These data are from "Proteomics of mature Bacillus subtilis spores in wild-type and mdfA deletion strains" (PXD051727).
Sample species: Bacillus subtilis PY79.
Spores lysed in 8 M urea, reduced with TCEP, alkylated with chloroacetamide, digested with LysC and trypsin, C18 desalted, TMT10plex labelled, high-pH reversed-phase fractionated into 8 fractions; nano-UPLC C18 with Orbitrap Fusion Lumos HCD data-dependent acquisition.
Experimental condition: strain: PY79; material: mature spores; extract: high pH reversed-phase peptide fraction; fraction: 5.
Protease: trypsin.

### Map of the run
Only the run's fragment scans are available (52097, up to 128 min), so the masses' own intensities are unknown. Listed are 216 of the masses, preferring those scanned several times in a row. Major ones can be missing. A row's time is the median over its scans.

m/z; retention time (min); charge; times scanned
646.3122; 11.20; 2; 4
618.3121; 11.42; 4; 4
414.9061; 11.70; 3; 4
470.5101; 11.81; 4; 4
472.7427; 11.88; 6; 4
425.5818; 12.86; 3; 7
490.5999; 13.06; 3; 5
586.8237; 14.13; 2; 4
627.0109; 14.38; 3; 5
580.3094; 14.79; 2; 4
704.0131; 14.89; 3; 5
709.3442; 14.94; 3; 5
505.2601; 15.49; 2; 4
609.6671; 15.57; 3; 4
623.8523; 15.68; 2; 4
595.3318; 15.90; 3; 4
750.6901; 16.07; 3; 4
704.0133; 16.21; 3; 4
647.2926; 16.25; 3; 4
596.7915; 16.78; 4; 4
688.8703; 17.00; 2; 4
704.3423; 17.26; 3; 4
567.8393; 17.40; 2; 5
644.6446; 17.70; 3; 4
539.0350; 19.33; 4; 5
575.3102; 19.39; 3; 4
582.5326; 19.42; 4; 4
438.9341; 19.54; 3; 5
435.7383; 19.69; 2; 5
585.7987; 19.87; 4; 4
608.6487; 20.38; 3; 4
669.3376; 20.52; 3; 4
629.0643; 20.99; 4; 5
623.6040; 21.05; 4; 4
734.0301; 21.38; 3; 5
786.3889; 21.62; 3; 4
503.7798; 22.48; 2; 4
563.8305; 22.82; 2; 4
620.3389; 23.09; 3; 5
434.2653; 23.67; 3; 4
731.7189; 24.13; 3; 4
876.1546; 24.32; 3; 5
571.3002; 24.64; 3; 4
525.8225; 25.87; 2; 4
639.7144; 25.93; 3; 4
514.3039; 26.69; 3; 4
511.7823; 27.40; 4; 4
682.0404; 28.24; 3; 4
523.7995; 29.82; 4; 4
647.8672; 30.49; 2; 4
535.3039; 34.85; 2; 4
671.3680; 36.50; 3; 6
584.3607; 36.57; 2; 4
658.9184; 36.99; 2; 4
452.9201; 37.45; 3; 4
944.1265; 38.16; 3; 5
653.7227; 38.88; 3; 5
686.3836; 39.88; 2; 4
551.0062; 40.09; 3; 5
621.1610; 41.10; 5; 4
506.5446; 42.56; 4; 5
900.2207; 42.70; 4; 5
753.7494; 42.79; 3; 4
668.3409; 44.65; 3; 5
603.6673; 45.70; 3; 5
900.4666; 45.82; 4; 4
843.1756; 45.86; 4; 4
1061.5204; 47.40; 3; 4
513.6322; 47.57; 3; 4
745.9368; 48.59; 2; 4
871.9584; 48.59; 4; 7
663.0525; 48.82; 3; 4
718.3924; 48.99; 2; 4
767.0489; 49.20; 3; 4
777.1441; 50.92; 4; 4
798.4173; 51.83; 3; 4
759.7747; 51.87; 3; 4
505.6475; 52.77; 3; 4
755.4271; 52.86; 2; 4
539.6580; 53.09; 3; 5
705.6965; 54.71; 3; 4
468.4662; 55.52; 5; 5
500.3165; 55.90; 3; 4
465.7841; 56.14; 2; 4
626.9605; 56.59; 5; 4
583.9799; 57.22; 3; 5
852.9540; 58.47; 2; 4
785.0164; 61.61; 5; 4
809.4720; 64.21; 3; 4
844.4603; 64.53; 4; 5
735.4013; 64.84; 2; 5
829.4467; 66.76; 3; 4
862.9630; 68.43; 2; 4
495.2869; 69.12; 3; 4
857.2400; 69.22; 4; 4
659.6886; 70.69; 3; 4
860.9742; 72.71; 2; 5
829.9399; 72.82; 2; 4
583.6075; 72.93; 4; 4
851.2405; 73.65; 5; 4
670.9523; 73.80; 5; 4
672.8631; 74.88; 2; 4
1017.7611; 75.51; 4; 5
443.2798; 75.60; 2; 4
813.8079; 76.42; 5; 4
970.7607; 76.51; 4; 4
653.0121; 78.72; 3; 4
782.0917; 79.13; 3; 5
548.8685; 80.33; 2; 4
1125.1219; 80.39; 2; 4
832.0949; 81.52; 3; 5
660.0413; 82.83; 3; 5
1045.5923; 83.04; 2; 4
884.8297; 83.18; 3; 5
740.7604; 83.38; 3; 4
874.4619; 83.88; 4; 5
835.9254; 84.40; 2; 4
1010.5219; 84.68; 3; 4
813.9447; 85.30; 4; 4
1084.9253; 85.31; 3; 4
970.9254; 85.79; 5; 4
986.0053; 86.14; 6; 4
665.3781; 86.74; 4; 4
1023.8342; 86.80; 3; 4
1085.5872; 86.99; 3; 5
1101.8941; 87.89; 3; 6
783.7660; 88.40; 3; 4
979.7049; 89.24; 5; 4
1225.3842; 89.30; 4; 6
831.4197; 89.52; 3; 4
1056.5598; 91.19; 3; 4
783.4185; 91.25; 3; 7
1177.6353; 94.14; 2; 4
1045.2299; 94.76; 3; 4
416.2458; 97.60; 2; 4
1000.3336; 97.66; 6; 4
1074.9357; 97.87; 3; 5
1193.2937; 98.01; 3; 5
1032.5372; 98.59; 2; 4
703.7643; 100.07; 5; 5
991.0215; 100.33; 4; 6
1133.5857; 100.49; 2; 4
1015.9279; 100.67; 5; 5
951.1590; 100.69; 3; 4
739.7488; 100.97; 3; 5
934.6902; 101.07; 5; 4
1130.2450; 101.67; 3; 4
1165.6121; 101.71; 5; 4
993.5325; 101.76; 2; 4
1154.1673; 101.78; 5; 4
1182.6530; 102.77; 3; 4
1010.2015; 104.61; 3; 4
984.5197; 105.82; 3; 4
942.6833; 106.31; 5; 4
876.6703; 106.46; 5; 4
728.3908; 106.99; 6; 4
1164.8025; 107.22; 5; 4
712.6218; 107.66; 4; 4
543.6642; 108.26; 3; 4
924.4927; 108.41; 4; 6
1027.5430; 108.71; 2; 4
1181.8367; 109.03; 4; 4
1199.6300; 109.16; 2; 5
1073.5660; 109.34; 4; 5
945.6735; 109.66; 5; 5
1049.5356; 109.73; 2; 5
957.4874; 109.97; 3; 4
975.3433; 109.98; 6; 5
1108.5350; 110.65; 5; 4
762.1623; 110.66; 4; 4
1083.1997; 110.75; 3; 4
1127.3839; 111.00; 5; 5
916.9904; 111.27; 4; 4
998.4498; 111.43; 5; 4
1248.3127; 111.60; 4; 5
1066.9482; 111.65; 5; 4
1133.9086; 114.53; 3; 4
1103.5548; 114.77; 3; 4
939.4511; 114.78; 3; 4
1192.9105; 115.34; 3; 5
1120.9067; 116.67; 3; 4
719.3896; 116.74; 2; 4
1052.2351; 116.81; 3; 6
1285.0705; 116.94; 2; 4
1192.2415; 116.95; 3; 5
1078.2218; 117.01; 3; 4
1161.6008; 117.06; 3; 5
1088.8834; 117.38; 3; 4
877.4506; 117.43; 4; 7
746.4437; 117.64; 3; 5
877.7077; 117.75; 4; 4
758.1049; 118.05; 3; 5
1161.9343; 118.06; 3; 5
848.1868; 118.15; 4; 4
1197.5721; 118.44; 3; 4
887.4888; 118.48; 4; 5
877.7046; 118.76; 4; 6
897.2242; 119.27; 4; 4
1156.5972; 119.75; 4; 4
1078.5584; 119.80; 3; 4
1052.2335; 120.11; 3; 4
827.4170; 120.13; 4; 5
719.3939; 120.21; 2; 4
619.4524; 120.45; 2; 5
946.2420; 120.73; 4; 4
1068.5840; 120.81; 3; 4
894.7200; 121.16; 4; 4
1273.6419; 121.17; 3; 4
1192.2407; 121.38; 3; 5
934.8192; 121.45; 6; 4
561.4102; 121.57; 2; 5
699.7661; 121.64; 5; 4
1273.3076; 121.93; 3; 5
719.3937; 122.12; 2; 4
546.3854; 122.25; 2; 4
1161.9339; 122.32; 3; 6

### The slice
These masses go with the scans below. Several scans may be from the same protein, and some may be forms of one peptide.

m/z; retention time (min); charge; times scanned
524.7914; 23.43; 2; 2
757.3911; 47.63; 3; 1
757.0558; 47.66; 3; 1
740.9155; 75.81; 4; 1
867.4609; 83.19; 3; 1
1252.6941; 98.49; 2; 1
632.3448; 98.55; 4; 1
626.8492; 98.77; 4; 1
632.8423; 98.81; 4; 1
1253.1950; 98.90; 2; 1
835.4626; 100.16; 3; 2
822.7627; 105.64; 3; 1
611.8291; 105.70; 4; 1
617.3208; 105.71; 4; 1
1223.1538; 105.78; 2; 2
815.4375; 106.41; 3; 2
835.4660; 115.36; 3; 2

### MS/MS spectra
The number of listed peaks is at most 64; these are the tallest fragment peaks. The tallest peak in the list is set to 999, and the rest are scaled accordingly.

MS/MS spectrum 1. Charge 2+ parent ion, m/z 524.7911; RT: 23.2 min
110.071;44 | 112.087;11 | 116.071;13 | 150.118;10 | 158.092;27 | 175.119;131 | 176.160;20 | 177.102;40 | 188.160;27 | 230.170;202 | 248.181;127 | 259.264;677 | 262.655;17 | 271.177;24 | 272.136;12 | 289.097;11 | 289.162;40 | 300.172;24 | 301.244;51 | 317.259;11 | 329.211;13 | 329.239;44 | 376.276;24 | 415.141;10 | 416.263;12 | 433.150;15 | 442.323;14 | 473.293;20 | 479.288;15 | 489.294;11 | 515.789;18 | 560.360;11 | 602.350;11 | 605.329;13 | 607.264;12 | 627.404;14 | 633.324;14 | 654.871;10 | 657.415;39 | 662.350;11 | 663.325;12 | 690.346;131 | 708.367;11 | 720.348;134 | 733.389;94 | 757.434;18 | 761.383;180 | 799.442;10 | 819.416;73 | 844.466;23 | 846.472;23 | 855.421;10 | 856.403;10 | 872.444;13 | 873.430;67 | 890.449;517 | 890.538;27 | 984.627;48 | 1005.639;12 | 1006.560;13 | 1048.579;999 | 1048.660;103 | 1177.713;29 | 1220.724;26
Peak assignments: 112.087 [R-NH3 immonium], 158.092 [y1-NH3], 175.119 [y1], 230.170 [intact tag], 271.177 [y2-NH3], 301.244 [a1], 329.239 [b1], 416.263 [y4], 473.293 [b3], 515.789 [p-H2O^2], 605.329 [a4], 633.324 [b4], 662.350 [a5], 663.325 [y6], 690.346 [b5], 720.348 [y7], 733.389 [a6], 761.383 [b6], 1048.579 [p]
Possible sequences:
1. (tmt)-VGSC(cam)GAIR, probability 99%
Protein: Purine nucleoside phosphorylase DeoD-type (deoD, O34925)

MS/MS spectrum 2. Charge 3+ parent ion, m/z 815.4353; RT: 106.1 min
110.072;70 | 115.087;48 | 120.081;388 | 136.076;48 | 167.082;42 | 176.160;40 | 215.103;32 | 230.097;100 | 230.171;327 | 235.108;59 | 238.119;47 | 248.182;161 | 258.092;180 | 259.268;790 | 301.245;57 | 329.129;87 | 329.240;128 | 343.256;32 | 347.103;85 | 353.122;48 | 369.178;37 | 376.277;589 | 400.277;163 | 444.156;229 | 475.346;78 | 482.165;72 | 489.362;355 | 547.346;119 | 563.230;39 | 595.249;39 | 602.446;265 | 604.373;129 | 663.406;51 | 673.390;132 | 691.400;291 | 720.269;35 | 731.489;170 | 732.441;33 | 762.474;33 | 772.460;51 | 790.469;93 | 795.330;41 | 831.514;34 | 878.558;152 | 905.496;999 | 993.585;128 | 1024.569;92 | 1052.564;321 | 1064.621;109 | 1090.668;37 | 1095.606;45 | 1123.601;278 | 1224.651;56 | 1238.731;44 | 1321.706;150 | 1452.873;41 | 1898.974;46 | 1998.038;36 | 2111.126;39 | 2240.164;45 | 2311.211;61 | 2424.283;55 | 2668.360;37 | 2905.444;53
Peak assignments: 120.081 [F immonium], 215.103 [internal VD], 230.097 [internal PC(cam)-CO], 230.171 [intact tag], 258.092 [internal PC(cam)], 301.245 [a1], 329.129 [internal APC(cam)], 329.240 [b1], 347.103 [internal C(cam)AD], 376.277 [y1], 400.277 [b2], 444.156 [internal PC(cam)AD], 489.362 [y2], 547.346 [b3], 602.446 [y3], 604.373 [b4], 663.406 [a5], 673.390 [b5-H2O], 691.400 [b5], 720.269 [internal PC(cam)ADFE], 731.489 [y4], 762.474 [a6], 772.460 [b6-H2O], 790.469 [b6], 878.558 [y5], 905.496 [b7], 993.585 [y6], 1024.569 [a8], 1052.564 [b8], 1064.621 [y7], 1095.606 [a9], 1123.601 [b9], 1224.651 [y8], 1321.706 [y9]
Possible sequences:
1. (tmt)-VAFGSVDFAPC(cam)ADFELLK(tmt), probability 99%
Protein: Purine nucleoside phosphorylase DeoD-type (deoD, O34925)

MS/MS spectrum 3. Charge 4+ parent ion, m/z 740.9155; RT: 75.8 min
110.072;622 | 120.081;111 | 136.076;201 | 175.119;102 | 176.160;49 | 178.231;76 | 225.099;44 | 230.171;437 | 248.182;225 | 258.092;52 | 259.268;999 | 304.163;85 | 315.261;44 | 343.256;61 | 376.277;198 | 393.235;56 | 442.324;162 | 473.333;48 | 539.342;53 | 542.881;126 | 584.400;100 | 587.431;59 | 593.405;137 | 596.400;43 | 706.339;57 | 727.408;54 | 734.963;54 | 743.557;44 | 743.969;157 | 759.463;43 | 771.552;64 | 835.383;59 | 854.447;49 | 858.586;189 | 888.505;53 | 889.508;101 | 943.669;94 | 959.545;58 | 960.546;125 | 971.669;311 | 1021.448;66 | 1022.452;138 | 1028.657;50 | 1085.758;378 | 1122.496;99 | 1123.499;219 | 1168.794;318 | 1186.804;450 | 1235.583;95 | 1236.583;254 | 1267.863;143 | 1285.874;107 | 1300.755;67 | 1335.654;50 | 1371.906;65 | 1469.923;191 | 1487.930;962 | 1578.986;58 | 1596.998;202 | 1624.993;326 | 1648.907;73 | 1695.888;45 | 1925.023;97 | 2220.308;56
Peak assignments: 110.072 [H immonium], 175.119 [y1], 230.171 [intact tag], 304.163 [y2], 542.881 [b6^2], 584.400 [b7-H2O^2], 587.431 [b1], 593.405 [b7^2], 706.339 [y6], 734.963 [b10-H2O^2], 743.557 [a3], 743.969 [b10^2], 771.552 [b3], 835.383 [y7], 858.586 [b4], 943.669 [a5], 971.669 [b5], 1021.448 [y9], 1022.452 [y9 M+1], 1122.496 [y10], 1123.499 [y10 M+1], 1235.583 [y11], 1236.583 [y11 M+1], 1371.906 [b9]
Possible sequences:
1. (tmt)-K(tmt)ALSILTVSDHVLTGEETTAEER isolated at M+3, probability 99%
Protein: Purine nucleoside phosphorylase DeoD-type (deoD, O34925)

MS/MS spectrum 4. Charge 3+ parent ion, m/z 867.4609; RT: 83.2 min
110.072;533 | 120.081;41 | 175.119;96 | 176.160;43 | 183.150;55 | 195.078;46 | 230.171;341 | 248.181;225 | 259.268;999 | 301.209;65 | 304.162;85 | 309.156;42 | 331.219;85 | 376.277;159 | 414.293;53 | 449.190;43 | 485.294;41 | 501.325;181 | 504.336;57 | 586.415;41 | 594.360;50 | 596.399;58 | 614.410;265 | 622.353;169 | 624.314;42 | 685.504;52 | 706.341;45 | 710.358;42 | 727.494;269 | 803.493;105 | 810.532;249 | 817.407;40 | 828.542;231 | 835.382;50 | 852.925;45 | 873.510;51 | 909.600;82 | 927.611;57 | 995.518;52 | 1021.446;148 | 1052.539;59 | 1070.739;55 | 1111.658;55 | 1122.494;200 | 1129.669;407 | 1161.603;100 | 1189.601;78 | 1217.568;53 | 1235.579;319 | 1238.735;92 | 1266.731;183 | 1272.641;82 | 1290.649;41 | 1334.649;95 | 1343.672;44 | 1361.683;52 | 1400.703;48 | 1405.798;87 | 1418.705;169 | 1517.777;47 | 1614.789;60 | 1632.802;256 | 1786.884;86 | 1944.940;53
Peak assignments: 110.072 [H immonium], 175.119 [y1], 230.171 [intact tag], 301.209 [b1], 304.162 [y2], 414.293 [b2], 501.325 [b3], 586.415 [a4], 596.399 [b4-H2O], 614.410 [b4], 706.341 [y6], 727.494 [b5], 810.532 [b6-H2O], 828.542 [b6], 835.382 [y7], 909.600 [b7-H2O], 927.611 [b7], 1021.446 [y9], 1111.658 [b9-H2O], 1122.494 [y10], 1129.669 [b9], 1217.568 [y11-H2O], 1235.579 [y11], 1238.735 [a10], 1266.731 [b10], 1334.649 [y12]
Possible sequences:
1. (tmt)-ALSILTVSDHVLTGEETTAEER, probability 99%
Protein: Purine nucleoside phosphorylase DeoD-type (deoD, O34925)

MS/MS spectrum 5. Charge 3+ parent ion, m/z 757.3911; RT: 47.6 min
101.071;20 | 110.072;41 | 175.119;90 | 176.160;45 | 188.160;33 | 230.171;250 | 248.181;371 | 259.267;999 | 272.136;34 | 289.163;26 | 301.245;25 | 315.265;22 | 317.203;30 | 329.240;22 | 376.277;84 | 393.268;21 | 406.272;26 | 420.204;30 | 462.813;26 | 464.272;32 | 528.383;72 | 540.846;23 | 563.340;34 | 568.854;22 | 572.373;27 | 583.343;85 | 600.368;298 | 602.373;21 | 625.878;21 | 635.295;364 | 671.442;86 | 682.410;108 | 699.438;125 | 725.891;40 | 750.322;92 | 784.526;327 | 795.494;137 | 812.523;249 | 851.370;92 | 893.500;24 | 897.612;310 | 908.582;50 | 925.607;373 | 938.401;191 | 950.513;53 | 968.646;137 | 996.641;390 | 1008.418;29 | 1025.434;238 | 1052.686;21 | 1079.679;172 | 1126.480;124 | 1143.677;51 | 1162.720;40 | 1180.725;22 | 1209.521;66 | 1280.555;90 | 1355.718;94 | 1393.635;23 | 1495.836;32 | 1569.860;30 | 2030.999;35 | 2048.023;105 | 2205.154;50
Peak assignments: 101.071 [Q immonium], 175.119 [y1], 230.171 [intact tag], 272.136 [y2-NH3], 289.163 [y2], 301.245 [a1], 329.240 [b1], 420.204 [y3], 563.340 [b8-H2O^2], 572.373 [a3], 583.343 [b3-NH3], 600.368 [b3], 635.295 [y5], 671.442 [a4], 682.410 [b4-NH3], 699.438 [b4], 750.322 [y6], 784.526 [a5], 795.494 [b5-NH3], 812.523 [b5], 851.370 [y7], 897.612 [a6], 908.582 [b6-NH3], 925.607 [b6], 938.401 [y8], 968.646 [a7], 996.641 [b7], 1025.434 [y9], 1079.679 [b8-CH4SO], 1126.480 [y10], 1143.677 [b8], 1180.725 [b9-CH4SO], 1209.521 [y11-CH4SO], 1280.555 [y12-CH4SO], 1393.635 [y13-CH4SO]
Possible sequences:
1. (tmt)-VRDVILAM(ox)TSSTDSQMNR isolated at M+1, probability 99%
Protein: Purine nucleoside phosphorylase DeoD-type (deoD, O34925)

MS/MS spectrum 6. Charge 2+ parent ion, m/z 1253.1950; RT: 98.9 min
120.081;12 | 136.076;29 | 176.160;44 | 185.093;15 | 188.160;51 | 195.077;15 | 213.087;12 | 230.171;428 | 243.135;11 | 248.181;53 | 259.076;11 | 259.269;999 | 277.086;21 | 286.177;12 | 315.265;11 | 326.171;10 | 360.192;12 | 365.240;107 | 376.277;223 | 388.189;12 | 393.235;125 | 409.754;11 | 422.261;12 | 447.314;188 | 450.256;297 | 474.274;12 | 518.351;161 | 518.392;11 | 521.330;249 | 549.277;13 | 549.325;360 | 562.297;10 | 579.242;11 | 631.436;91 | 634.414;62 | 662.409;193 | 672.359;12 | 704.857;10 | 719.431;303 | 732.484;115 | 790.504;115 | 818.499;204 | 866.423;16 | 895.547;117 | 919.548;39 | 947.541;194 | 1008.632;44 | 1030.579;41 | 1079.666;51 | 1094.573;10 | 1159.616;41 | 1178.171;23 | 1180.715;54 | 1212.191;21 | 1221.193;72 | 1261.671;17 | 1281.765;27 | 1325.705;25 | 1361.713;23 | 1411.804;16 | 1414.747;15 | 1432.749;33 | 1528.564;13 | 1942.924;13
Peak assignments: 136.076 [Y immonium], 230.171 [intact tag], 259.076 [internal EM(ox)-H2O], 277.086 [internal EM(ox)], 286.177 [internal TAL], 365.240 [a1], 376.277 [y1], 393.235 [b1], 422.261 [a2], 447.314 [y2], 450.256 [b2], 518.351 [y3], 521.330 [a3], 549.325 [b3], 631.436 [y4], 634.414 [a4], 662.409 [b4], 719.431 [b5], 732.484 [y5], 790.504 [a6], 818.499 [b6], 895.547 [y6], 919.548 [a7], 947.541 [b7], 1008.632 [y7], 1030.579 [b8-CH4SO], 1079.666 [y8], 1094.573 [b8], 1159.616 [b9-CH4SO], 1180.715 [y9], 1281.765 [y10], 1361.713 [b11-CH4SO], 1432.749 [b12-CH4SO]
Possible sequences:
1. (tmt)-YGVLGVEM(ox)ETTALYTLAAK(tmt) isolated at M+1, probability 99%
Protein: Purine nucleoside phosphorylase DeoD-type (deoD, O34925)

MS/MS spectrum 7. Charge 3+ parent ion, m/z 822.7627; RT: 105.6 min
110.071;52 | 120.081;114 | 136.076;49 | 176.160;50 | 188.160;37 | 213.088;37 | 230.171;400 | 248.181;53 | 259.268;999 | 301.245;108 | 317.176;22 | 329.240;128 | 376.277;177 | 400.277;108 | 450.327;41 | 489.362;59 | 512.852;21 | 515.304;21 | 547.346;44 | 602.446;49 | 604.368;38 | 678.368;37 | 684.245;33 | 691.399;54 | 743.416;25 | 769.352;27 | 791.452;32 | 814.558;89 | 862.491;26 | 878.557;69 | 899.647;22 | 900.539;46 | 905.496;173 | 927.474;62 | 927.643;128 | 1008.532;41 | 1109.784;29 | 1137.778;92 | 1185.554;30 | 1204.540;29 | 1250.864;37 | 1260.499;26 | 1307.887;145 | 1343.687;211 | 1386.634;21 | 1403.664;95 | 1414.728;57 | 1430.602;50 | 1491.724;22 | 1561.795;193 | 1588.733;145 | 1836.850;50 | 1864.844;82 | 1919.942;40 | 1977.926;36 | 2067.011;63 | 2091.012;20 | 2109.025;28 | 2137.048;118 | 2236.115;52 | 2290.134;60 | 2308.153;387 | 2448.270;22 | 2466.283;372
Against scan 2, this peptide measures about 21.98 Da heavier. Recurring here: scan 2's b3, b4, b5, b7, y1, y2, y3 and y5. Moved by the same mass: scan 2's y9 to 1343.687.
Peak assignments: 120.081 [F immonium], 230.171 [intact tag], 301.245 [a1], 329.240 [b1], 376.277 [y1], 400.277 [b2], 489.362 [y2], 547.346 [b3], 602.446 [y3], 604.368 [b4], 691.399 [b5], 878.557 [y5], 905.496 [b7], 1343.687 [y9], 1414.728 [y10], 1561.795 [y11], 1588.733 [b13], 1836.850 [a15], 1864.844 [b15], 1919.942 [y15], 1977.926 [b16], 2067.011 [y16], 2091.012 [b17], 2466.283 [p]
Possible sequences:
1. (tmt)-VAFGSVDFAPC(cam)ADFELLK(tmt) plus a sodium ion in place of a proton (+21.982 Da), site not determined, probability 90%
Protein: Purine nucleoside phosphorylase DeoD-type (deoD, O34925)

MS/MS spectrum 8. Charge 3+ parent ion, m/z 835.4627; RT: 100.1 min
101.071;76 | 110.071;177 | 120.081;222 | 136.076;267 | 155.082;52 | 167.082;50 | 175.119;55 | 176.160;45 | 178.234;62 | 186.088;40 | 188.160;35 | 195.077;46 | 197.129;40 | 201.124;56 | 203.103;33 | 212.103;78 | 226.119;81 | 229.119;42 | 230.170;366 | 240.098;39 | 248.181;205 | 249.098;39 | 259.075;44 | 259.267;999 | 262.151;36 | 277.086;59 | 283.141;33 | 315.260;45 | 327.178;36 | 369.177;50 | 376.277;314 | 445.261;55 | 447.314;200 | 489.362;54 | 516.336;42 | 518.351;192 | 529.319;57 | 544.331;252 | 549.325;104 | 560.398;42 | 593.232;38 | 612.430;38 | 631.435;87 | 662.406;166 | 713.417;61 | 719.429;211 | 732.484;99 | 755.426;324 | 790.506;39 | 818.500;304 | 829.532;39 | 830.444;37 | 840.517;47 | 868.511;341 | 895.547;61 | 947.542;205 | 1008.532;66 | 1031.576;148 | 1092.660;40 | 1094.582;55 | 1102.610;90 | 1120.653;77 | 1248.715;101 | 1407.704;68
Peak assignments: 136.076 [Y immonium], 230.170 [intact tag], 376.277 [y1], 447.314 [y2], 518.351 [y3], 549.325 [b3], 631.435 [y4], 662.406 [b4], 719.429 [b5], 732.484 [y5], 790.506 [a6], 818.500 [b6], 895.547 [y6], 947.542 [b7], 1094.582 [b8], 1407.704 [b11-H2O]
Possible sequences:
1. (tmt)-YGVLGVEM(ox)ETTALYTLAAK(tmt), probability 99%
Protein: Purine nucleoside phosphorylase DeoD-type (deoD, O34925)

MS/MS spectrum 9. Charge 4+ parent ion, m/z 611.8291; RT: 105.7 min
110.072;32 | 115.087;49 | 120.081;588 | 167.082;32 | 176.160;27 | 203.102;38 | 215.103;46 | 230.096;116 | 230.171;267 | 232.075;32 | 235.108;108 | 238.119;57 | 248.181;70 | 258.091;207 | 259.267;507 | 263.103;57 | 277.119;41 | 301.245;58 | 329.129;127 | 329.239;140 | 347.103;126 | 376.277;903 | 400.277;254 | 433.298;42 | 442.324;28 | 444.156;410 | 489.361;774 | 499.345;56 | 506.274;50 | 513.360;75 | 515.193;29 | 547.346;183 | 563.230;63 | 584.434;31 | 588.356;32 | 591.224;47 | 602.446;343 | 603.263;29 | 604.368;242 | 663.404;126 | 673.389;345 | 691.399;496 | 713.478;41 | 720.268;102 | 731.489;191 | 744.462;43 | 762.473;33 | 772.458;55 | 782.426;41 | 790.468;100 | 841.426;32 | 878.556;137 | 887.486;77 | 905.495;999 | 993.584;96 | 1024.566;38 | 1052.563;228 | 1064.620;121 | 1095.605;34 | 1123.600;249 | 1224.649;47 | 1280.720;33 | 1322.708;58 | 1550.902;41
The same neutral mass as scan 2, at another charge and at about the same time. The peaks in common include that scan's y1, y2, y3, y4, y5, y6, y7 and y8.
Peak assignments: 120.081 [F immonium], 215.103 [internal VD], 230.096 [internal PC(cam)-CO], 230.171 [intact tag], 232.075 [internal C(cam)A], 235.108 [internal DF-CO], 258.091 [internal PC(cam)], 263.103 [internal DF], 277.119 [internal FE], 301.245 [a1], 329.129 [internal APC(cam)], 329.239 [b1], 347.103 [internal C(cam)AD], 376.277 [y1], 400.277 [b2], 444.156 [internal PC(cam)AD], 489.361 [y2], 547.346 [b3], 584.434 [y3-H2O], 591.224 [internal PC(cam)ADF], 602.446 [y3], 604.368 [b4], 663.404 [a5], 673.389 [b5-H2O], 691.399 [b5], 713.478 [y4-H2O], 720.268 [internal PC(cam)ADFE], 731.489 [y4], 762.473 [a6], 772.458 [b6-H2O], 790.468 [b6], 878.556 [y5], 887.486 [b7-H2O], 905.495 [b7], 993.584 [y6], 1024.566 [a8], 1052.563 [b8], 1064.620 [y7], 1095.605 [a9], 1123.600 [b9], 1224.649 [y8]
Possible sequences:
1. (tmt)-VAFGSVDFAPC(cam)ADFELLK(tmt), probability 99%
Protein: Purine nucleoside phosphorylase DeoD-type (deoD, O34925)

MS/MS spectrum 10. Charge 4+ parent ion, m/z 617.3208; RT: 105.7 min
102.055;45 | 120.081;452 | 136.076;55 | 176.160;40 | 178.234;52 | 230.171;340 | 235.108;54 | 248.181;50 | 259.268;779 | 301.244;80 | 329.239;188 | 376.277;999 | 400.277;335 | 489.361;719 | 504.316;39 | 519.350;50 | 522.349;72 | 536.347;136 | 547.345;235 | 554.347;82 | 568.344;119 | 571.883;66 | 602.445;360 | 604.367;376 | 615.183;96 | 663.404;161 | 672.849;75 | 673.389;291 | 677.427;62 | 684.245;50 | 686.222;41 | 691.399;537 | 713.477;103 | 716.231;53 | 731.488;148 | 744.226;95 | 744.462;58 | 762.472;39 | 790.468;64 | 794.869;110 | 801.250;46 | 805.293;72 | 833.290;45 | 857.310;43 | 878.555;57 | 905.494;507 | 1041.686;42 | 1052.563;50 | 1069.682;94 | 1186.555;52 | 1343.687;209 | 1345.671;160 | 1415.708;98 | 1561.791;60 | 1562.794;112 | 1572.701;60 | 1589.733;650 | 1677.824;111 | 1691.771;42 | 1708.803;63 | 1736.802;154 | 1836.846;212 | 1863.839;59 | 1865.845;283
The same neutral mass as scan 7, in a different charge state and at about the same time. Recurring here: that scan's b5, b7, y1, y2, y3, y5, y9 and y11.
Peak assignments: 102.055 [E immonium], 120.081 [F immonium], 230.171 [intact tag], 301.244 [a1], 329.239 [b1], 376.277 [y1], 400.277 [b2], 489.361 [y2], 519.350 [a3], 547.345 [b3], 602.445 [y3], 604.367 [b4], 663.404 [a5], 673.389 [b5-H2O], 691.399 [b5], 713.477 [y4-H2O], 731.488 [y4], 762.472 [a6], 790.468 [b6], 878.555 [y5], 905.494 [b7], 1052.563 [b8], 1343.687 [y9], 1561.791 [y11], 1562.794 [y11 M+1]
Possible sequences:
1. (tmt)-VAFGSVDFAPC(cam)ADFELLK(tmt) and a sodium ion in place of a proton (+21.982 Da), position not fixed by the fragments, probability 90%
Protein: Purine nucleoside phosphorylase DeoD-type (deoD, O34925)

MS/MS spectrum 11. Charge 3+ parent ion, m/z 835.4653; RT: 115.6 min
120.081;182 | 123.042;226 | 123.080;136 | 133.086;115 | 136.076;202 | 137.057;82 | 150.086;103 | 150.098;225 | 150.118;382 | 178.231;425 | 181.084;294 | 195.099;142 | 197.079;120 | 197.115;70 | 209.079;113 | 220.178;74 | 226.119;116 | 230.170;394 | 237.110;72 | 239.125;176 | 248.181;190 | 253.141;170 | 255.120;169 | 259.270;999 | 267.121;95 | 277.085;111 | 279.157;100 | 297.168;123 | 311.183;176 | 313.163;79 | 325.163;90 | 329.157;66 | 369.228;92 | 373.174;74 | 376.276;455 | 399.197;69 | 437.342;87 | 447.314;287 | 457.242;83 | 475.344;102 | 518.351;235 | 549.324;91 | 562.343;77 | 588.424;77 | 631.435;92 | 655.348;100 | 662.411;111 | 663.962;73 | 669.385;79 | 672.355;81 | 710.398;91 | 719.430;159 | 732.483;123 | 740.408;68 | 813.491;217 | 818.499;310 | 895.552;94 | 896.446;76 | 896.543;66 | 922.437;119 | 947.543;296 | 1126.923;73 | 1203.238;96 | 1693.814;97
Same precursor as scan 8, but 15 min later. Recurring here: scan 8's b6, b7, y1, y2, y3, y4, y5 and y6.
Peak assignments: 136.076 [Y immonium], 230.170 [intact tag], 376.276 [y1], 447.314 [y2], 518.351 [y3], 549.324 [b3], 631.435 [y4], 662.411 [b4], 719.430 [b5], 732.483 [y5], 818.499 [b6], 895.552 [y6], 947.543 [b7]
Possible sequences:
1. (tmt)-YGVLGVEM(ox)ETTALYTLAAK(tmt), probability 99%
Protein: Purine nucleoside phosphorylase DeoD-type (deoD, O34925)

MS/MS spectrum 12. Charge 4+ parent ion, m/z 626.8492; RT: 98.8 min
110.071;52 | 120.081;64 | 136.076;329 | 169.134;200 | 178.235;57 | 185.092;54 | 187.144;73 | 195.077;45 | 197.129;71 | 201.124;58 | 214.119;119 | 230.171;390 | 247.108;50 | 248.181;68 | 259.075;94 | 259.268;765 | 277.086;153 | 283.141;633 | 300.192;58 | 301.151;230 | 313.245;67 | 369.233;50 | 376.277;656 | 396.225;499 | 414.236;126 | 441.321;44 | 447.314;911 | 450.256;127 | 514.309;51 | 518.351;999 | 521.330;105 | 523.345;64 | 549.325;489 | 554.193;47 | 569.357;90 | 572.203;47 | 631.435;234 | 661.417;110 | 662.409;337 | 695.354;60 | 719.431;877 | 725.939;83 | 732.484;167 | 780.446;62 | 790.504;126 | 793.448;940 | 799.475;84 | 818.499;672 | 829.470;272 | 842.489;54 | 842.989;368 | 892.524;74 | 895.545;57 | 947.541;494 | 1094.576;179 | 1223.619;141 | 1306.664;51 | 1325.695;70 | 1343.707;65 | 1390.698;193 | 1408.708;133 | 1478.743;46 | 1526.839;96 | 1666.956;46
Same neutral mass as scan 8, at another charge. Recurring here: that scan's b7, b8, y1, y2, y3, y4, y5 and y6.
Peak assignments: 136.076 [Y immonium], 230.171 [intact tag], 259.075 [internal EM(ox)-H2O], 277.086 [internal EM(ox)], 376.277 [y1], 447.314 [y2], 450.256 [b2], 518.351 [y3], 521.330 [a3], 549.325 [b3], 631.435 [y4], 662.409 [b4], 719.431 [b5], 732.484 [y5], 790.504 [a6], 818.499 [b6], 895.545 [y6], 947.541 [b7], 1094.576 [b8], 1223.619 [b9], 1306.664 [b10-H2O], 1478.743 [b12-H2O]
Possible sequences:
1. (tmt)-YGVLGVEM(ox)ETTALYTLAAK(tmt), probability 99%
Protein: Purine nucleoside phosphorylase DeoD-type (deoD, O34925)

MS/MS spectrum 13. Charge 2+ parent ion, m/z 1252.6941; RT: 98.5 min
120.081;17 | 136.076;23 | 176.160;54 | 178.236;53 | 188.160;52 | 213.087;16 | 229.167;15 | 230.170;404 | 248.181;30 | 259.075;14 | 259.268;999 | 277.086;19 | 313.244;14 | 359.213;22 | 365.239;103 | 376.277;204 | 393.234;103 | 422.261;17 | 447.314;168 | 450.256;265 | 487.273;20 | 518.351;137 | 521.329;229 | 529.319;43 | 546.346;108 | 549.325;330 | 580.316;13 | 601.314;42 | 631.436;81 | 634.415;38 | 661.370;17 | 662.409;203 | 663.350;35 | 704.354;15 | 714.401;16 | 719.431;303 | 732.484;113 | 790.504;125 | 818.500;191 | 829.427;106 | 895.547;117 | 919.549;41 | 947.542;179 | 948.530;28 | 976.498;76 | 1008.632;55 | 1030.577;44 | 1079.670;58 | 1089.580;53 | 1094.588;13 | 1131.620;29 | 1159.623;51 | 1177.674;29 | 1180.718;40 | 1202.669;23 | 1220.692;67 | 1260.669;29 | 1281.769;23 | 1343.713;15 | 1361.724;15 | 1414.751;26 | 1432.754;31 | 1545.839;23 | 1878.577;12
Same neutral mass as scan 11, in a different charge state, but 17 min earlier. Shared peaks include that scan's b6, b7, y1, y2, y3, y4, y5 and y6.
Peak assignments: 136.076 [Y immonium], 230.170 [intact tag], 259.075 [internal EM(ox)-H2O], 277.086 [internal EM(ox)], 365.239 [a1], 376.277 [y1], 393.234 [b1], 422.261 [a2], 447.314 [y2], 450.256 [b2], 518.351 [y3], 521.329 [a3], 549.325 [b3], 631.436 [y4], 634.415 [a4], 662.409 [b4], 719.431 [b5], 732.484 [y5], 790.504 [a6], 818.500 [b6], 895.547 [y6], 919.549 [a7], 947.542 [b7], 1008.632 [y7], 1030.577 [b8-CH4SO], 1079.670 [y8], 1094.588 [b8], 1159.623 [b9-CH4SO], 1180.718 [y9], 1220.692 [p-CH4SO^2], 1260.669 [b10-CH4SO], 1281.769 [y10], 1361.724 [b11-CH4SO], 1432.754 [b12-CH4SO], 1545.839 [b13-CH4SO]
Possible sequences:
1. (tmt)-YGVLGVEM(ox)ETTALYTLAAK(tmt), probability 99%
Protein: Purine nucleoside phosphorylase DeoD-type (deoD, O34925)

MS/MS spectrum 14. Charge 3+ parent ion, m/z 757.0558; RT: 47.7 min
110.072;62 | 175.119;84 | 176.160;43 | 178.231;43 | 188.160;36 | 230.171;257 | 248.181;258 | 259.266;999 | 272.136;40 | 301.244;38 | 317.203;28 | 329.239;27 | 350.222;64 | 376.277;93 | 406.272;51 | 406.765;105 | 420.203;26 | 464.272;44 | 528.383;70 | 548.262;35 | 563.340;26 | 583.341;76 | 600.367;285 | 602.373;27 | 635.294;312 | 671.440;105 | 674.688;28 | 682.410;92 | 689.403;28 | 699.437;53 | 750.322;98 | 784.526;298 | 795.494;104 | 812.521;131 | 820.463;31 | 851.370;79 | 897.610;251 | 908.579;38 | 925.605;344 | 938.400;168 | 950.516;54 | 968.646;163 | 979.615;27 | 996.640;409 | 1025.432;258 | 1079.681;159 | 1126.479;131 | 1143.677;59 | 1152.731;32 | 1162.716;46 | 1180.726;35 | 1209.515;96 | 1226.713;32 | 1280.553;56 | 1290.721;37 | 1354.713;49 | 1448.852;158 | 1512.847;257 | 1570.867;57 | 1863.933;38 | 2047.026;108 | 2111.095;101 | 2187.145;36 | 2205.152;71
Peak assignments: 175.119 [y1], 230.171 [intact tag], 272.136 [y2-NH3], 301.244 [a1], 329.239 [b1], 350.222 [b4^2], 406.765 [b5^2], 420.203 [y3], 548.262 [y4], 563.340 [b8-H2O^2], 583.341 [b3-NH3], 600.367 [b3], 635.294 [y5], 671.440 [a4], 682.410 [b4-NH3], 699.437 [b4], 750.322 [y6], 784.526 [a5], 795.494 [b5-NH3], 812.521 [b5], 851.370 [y7], 897.610 [a6], 908.579 [b6-NH3], 925.605 [b6], 938.400 [y8], 968.646 [a7], 979.615 [b7-NH3], 996.640 [b7], 1025.432 [y9], 1079.681 [b8-CH4SO], 1126.479 [y10], 1143.677 [b8], 1180.726 [b9-CH4SO], 1209.515 [y11-CH4SO], 1226.713 [b9-H2O], 1280.553 [y12-CH4SO], 1570.867 [b13-CH4SO]
Possible sequences:
1. (tmt)-VRDVILAM(ox)TSSTDSQMNR, probability 99%
Protein: Purine nucleoside phosphorylase DeoD-type (deoD, O34925)

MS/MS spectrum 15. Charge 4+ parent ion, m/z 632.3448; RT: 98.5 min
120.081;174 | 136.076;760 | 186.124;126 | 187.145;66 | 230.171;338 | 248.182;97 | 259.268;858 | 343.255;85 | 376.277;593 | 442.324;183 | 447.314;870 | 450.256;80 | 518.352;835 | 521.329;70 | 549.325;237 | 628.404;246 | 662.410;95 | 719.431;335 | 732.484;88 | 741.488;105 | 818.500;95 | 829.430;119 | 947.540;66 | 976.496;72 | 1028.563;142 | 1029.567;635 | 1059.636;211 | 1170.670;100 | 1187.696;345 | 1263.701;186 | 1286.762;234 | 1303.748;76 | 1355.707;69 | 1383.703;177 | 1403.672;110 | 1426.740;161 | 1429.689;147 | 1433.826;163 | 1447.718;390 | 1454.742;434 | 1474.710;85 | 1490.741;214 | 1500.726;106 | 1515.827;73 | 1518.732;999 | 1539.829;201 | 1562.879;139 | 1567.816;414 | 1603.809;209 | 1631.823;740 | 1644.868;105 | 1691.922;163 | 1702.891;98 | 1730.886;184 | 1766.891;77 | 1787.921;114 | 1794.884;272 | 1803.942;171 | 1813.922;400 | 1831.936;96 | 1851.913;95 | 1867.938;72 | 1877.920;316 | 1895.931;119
Compared with scan 11, this peptide measures about 21.98 Da heavier. Shared peaks include that scan's b4, b5, b6, b7, y1, y2, y3 and y5.
Peak assignments: 136.076 [Y immonium], 230.171 [intact tag], 376.277 [y1], 447.314 [y2], 450.256 [b2], 518.352 [y3], 521.329 [a3], 549.325 [b3], 662.410 [b4], 719.431 [b5], 732.484 [y5], 818.500 [b6], 947.540 [b7], 1383.703 [b11-CH4SO], 1429.689 [b11-H2O], 1454.742 [b12-CH4SO], 1490.741 [a12], 1500.726 [b12-H2O], 1515.827 [y12-CH4SO], 1518.732 [b12], 1567.816 [b13-CH4SO], 1631.823 [b13], 1644.868 [y13-CH4SO], 1730.886 [b14-CH4SO], 1766.891 [a14], 1794.884 [b14], 1831.936 [b15-CH4SO], 1867.938 [a15], 1877.920 [b15-H2O], 1895.931 [b15]
Possible sequences:
1. (tmt)-YGVLGVEM(ox)ETTALYTLAAK(tmt) plus a sodium ion in place of a proton (+21.982 Da), site not determined, probability 90%
Protein: Purine nucleoside phosphorylase DeoD-type (deoD, O34925)

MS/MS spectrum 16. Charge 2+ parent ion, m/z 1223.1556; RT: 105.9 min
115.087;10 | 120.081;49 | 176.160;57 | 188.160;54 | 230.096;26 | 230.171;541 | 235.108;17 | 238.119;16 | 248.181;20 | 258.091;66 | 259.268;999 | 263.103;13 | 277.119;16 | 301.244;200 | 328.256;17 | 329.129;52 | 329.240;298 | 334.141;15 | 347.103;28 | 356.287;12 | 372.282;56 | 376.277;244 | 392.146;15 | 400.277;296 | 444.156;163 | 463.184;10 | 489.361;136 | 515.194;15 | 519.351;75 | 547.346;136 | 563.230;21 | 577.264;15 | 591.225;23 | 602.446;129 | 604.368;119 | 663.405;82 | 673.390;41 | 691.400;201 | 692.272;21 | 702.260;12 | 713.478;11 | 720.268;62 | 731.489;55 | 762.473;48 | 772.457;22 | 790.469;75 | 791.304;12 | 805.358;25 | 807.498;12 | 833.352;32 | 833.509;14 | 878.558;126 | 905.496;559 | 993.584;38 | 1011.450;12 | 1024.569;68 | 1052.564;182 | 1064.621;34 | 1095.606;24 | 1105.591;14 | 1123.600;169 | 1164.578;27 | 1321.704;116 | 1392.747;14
Peak assignments: 120.081 [F immonium], 230.096 [internal PC(cam)-CO], 230.171 [intact tag], 235.108 [internal DF-CO], 258.091 [internal PC(cam)], 263.103 [internal DF], 277.119 [internal FE], 301.244 [a1], 329.129 [internal APC(cam)], 329.240 [b1], 334.141 [internal DFA], 347.103 [internal C(cam)AD], 372.282 [a2], 376.277 [y1], 392.146 [internal DFE], 400.277 [b2], 444.156 [internal PC(cam)AD], 463.184 [internal ADFE], 489.361 [y2], 519.351 [a3], 547.346 [b3], 591.225 [internal PC(cam)ADF], 602.446 [y3], 604.368 [b4], 663.405 [a5], 673.390 [b5-H2O], 691.400 [b5], 713.478 [y4-H2O], 720.268 [internal PC(cam)ADFE], 731.489 [y4], 762.473 [a6], 772.457 [b6-H2O], 790.469 [b6], 878.558 [y5], 905.496 [b7], 993.584 [y6], 1024.569 [a8], 1052.564 [b8], 1064.621 [y7], 1095.606 [a9], 1105.591 [b9-H2O], 1123.600 [b9], 1321.704 [y9], 1392.747 [y10]
Possible sequences:
1. (tmt)-VAFGSVDFAPC(cam)ADFELLK(tmt) isolated at M+1, probability 99%
Protein: Purine nucleoside phosphorylase DeoD-type (deoD, O34925)

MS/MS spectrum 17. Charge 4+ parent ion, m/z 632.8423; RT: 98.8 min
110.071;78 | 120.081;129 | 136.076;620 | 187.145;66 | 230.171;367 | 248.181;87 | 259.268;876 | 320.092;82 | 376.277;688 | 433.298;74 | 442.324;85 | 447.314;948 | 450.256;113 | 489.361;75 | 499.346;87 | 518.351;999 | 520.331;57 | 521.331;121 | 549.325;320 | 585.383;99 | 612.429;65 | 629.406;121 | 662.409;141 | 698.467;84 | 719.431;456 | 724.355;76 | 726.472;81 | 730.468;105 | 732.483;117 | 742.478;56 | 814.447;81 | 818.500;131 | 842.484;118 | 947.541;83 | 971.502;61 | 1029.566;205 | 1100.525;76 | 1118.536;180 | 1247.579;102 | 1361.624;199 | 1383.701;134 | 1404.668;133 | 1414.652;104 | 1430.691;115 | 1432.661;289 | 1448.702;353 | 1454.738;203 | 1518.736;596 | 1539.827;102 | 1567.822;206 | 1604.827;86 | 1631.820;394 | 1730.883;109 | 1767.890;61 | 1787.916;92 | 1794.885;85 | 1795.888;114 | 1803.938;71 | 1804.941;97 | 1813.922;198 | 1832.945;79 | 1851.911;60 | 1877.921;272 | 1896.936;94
Against scan 11, this peptide measures about 23.97 Da heavier. The peaks in common include that scan's b3, b4, b5, b6, y1, y2, y3 and y5. Shifted by that mass: scan 11's b7 to 971.502.
Peak assignments: 136.076 [Y immonium], 230.171 [intact tag], 376.277 [y1], 447.314 [y2], 450.256 [b2], 518.351 [y3], 521.331 [a3], 549.325 [b3], 662.409 [b4], 719.431 [b5], 732.483 [y5], 818.500 [b6], 971.502 [b7], 1100.525 [b8-H2O], 1118.536 [b8], 1247.579 [b9], 1539.827 [y12-H2O]
Possible sequences:
1. (tmt)-YGVLGVEM(ox)ETTALYTLAAK(tmt) and an aluminium ion in place of three protons (+23.958 Da), position not fixed by the fragments, probability 90%
Protein: Purine nucleoside phosphorylase DeoD-type (deoD, O34925)

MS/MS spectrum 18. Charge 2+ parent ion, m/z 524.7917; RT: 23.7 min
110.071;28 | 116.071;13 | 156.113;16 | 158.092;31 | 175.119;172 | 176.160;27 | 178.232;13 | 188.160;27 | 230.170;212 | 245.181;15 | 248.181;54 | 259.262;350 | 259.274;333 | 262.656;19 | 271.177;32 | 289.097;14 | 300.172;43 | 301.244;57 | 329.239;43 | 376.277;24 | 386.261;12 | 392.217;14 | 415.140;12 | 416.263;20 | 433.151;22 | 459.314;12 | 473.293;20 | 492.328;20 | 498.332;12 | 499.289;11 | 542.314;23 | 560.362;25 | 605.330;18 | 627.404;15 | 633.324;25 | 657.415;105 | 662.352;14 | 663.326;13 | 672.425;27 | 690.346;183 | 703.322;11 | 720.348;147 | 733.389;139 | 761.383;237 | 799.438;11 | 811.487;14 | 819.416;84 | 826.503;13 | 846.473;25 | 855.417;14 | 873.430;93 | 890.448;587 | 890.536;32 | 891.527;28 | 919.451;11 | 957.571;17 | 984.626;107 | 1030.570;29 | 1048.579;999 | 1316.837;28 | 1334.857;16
Same precursor as scan 1. The peaks in common include that scan's b3, b4, b5, b6, y1, y4, y6 and y7.
Peak assignments: 158.092 [y1-NH3], 175.119 [y1], 230.170 [intact tag], 271.177 [y2-NH3], 289.097 [internal C(cam)GA], 301.244 [a1], 329.239 [b1], 386.261 [b2], 416.263 [y4], 473.293 [b3], 605.330 [a4], 633.324 [b4], 662.352 [a5], 663.326 [y6], 690.346 [b5], 703.322 [y7-NH3], 720.348 [y7], 733.389 [a6], 761.383 [b6], 1048.579 [p]
Possible sequences:
1. (tmt)-VGSC(cam)GAIR, probability 99%
Protein: Purine nucleoside phosphorylase DeoD-type (deoD, O34925)

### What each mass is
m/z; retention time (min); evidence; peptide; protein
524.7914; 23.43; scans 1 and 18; (tmt)-VGSC(cam)GAIR; deoD
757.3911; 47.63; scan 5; (tmt)-VRDVILAM(ox)TSSTDSQMNR isolated at M+1; deoD
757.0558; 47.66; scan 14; (tmt)-VRDVILAM(ox)TSSTDSQMNR; deoD
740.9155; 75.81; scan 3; (tmt)-K(tmt)ALSILTVSDHVLTGEETTAEER isolated at M+3; deoD
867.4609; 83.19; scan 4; (tmt)-ALSILTVSDHVLTGEETTAEER; deoD
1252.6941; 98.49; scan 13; (tmt)-YGVLGVEM(ox)ETTALYTLAAK(tmt); deoD
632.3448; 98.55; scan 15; (tmt)-YGVLGVEM(ox)ETTALYTLAAK(tmt) + a sodium ion in place of a proton (+21.982 Da) (site open); deoD
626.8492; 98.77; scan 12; (tmt)-YGVLGVEM(ox)ETTALYTLAAK(tmt); deoD
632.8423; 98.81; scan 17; (tmt)-YGVLGVEM(ox)ETTALYTLAAK(tmt) and an aluminium ion in place of three protons (+23.958 Da), position not fixed by the fragments; deoD
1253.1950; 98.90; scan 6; (tmt)-YGVLGVEM(ox)ETTALYTLAAK(tmt) isolated at M+1; deoD
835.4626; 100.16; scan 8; (tmt)-YGVLGVEM(ox)ETTALYTLAAK(tmt); deoD
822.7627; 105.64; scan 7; (tmt)-VAFGSVDFAPC(cam)ADFELLK(tmt) with a sodium ion in place of a proton (+21.982 Da) (unlocalised); deoD
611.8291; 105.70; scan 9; (tmt)-VAFGSVDFAPC(cam)ADFELLK(tmt); deoD
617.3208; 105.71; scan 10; (tmt)-VAFGSVDFAPC(cam)ADFELLK(tmt) plus a sodium ion in place of a proton (+21.982 Da), site not determined; deoD
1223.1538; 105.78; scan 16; (tmt)-VAFGSVDFAPC(cam)ADFELLK(tmt) isolated at M+1; deoD
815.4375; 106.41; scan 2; (tmt)-VAFGSVDFAPC(cam)ADFELLK(tmt); deoD
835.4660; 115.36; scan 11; (tmt)-YGVLGVEM(ox)ETTALYTLAAK(tmt); deoD

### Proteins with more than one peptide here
- Scans 1, 2, 3, 4, 5, 6, 7, 8, 9, 10, 11, 12, 13, 14, 15, 16, 17 and 18: 6 peptides of Purine nucleoside phosphorylase DeoD-type (deoD, O34925). These scans cover residues 88-95, 100-135, 172-190 and 194-216 of its 233 residues.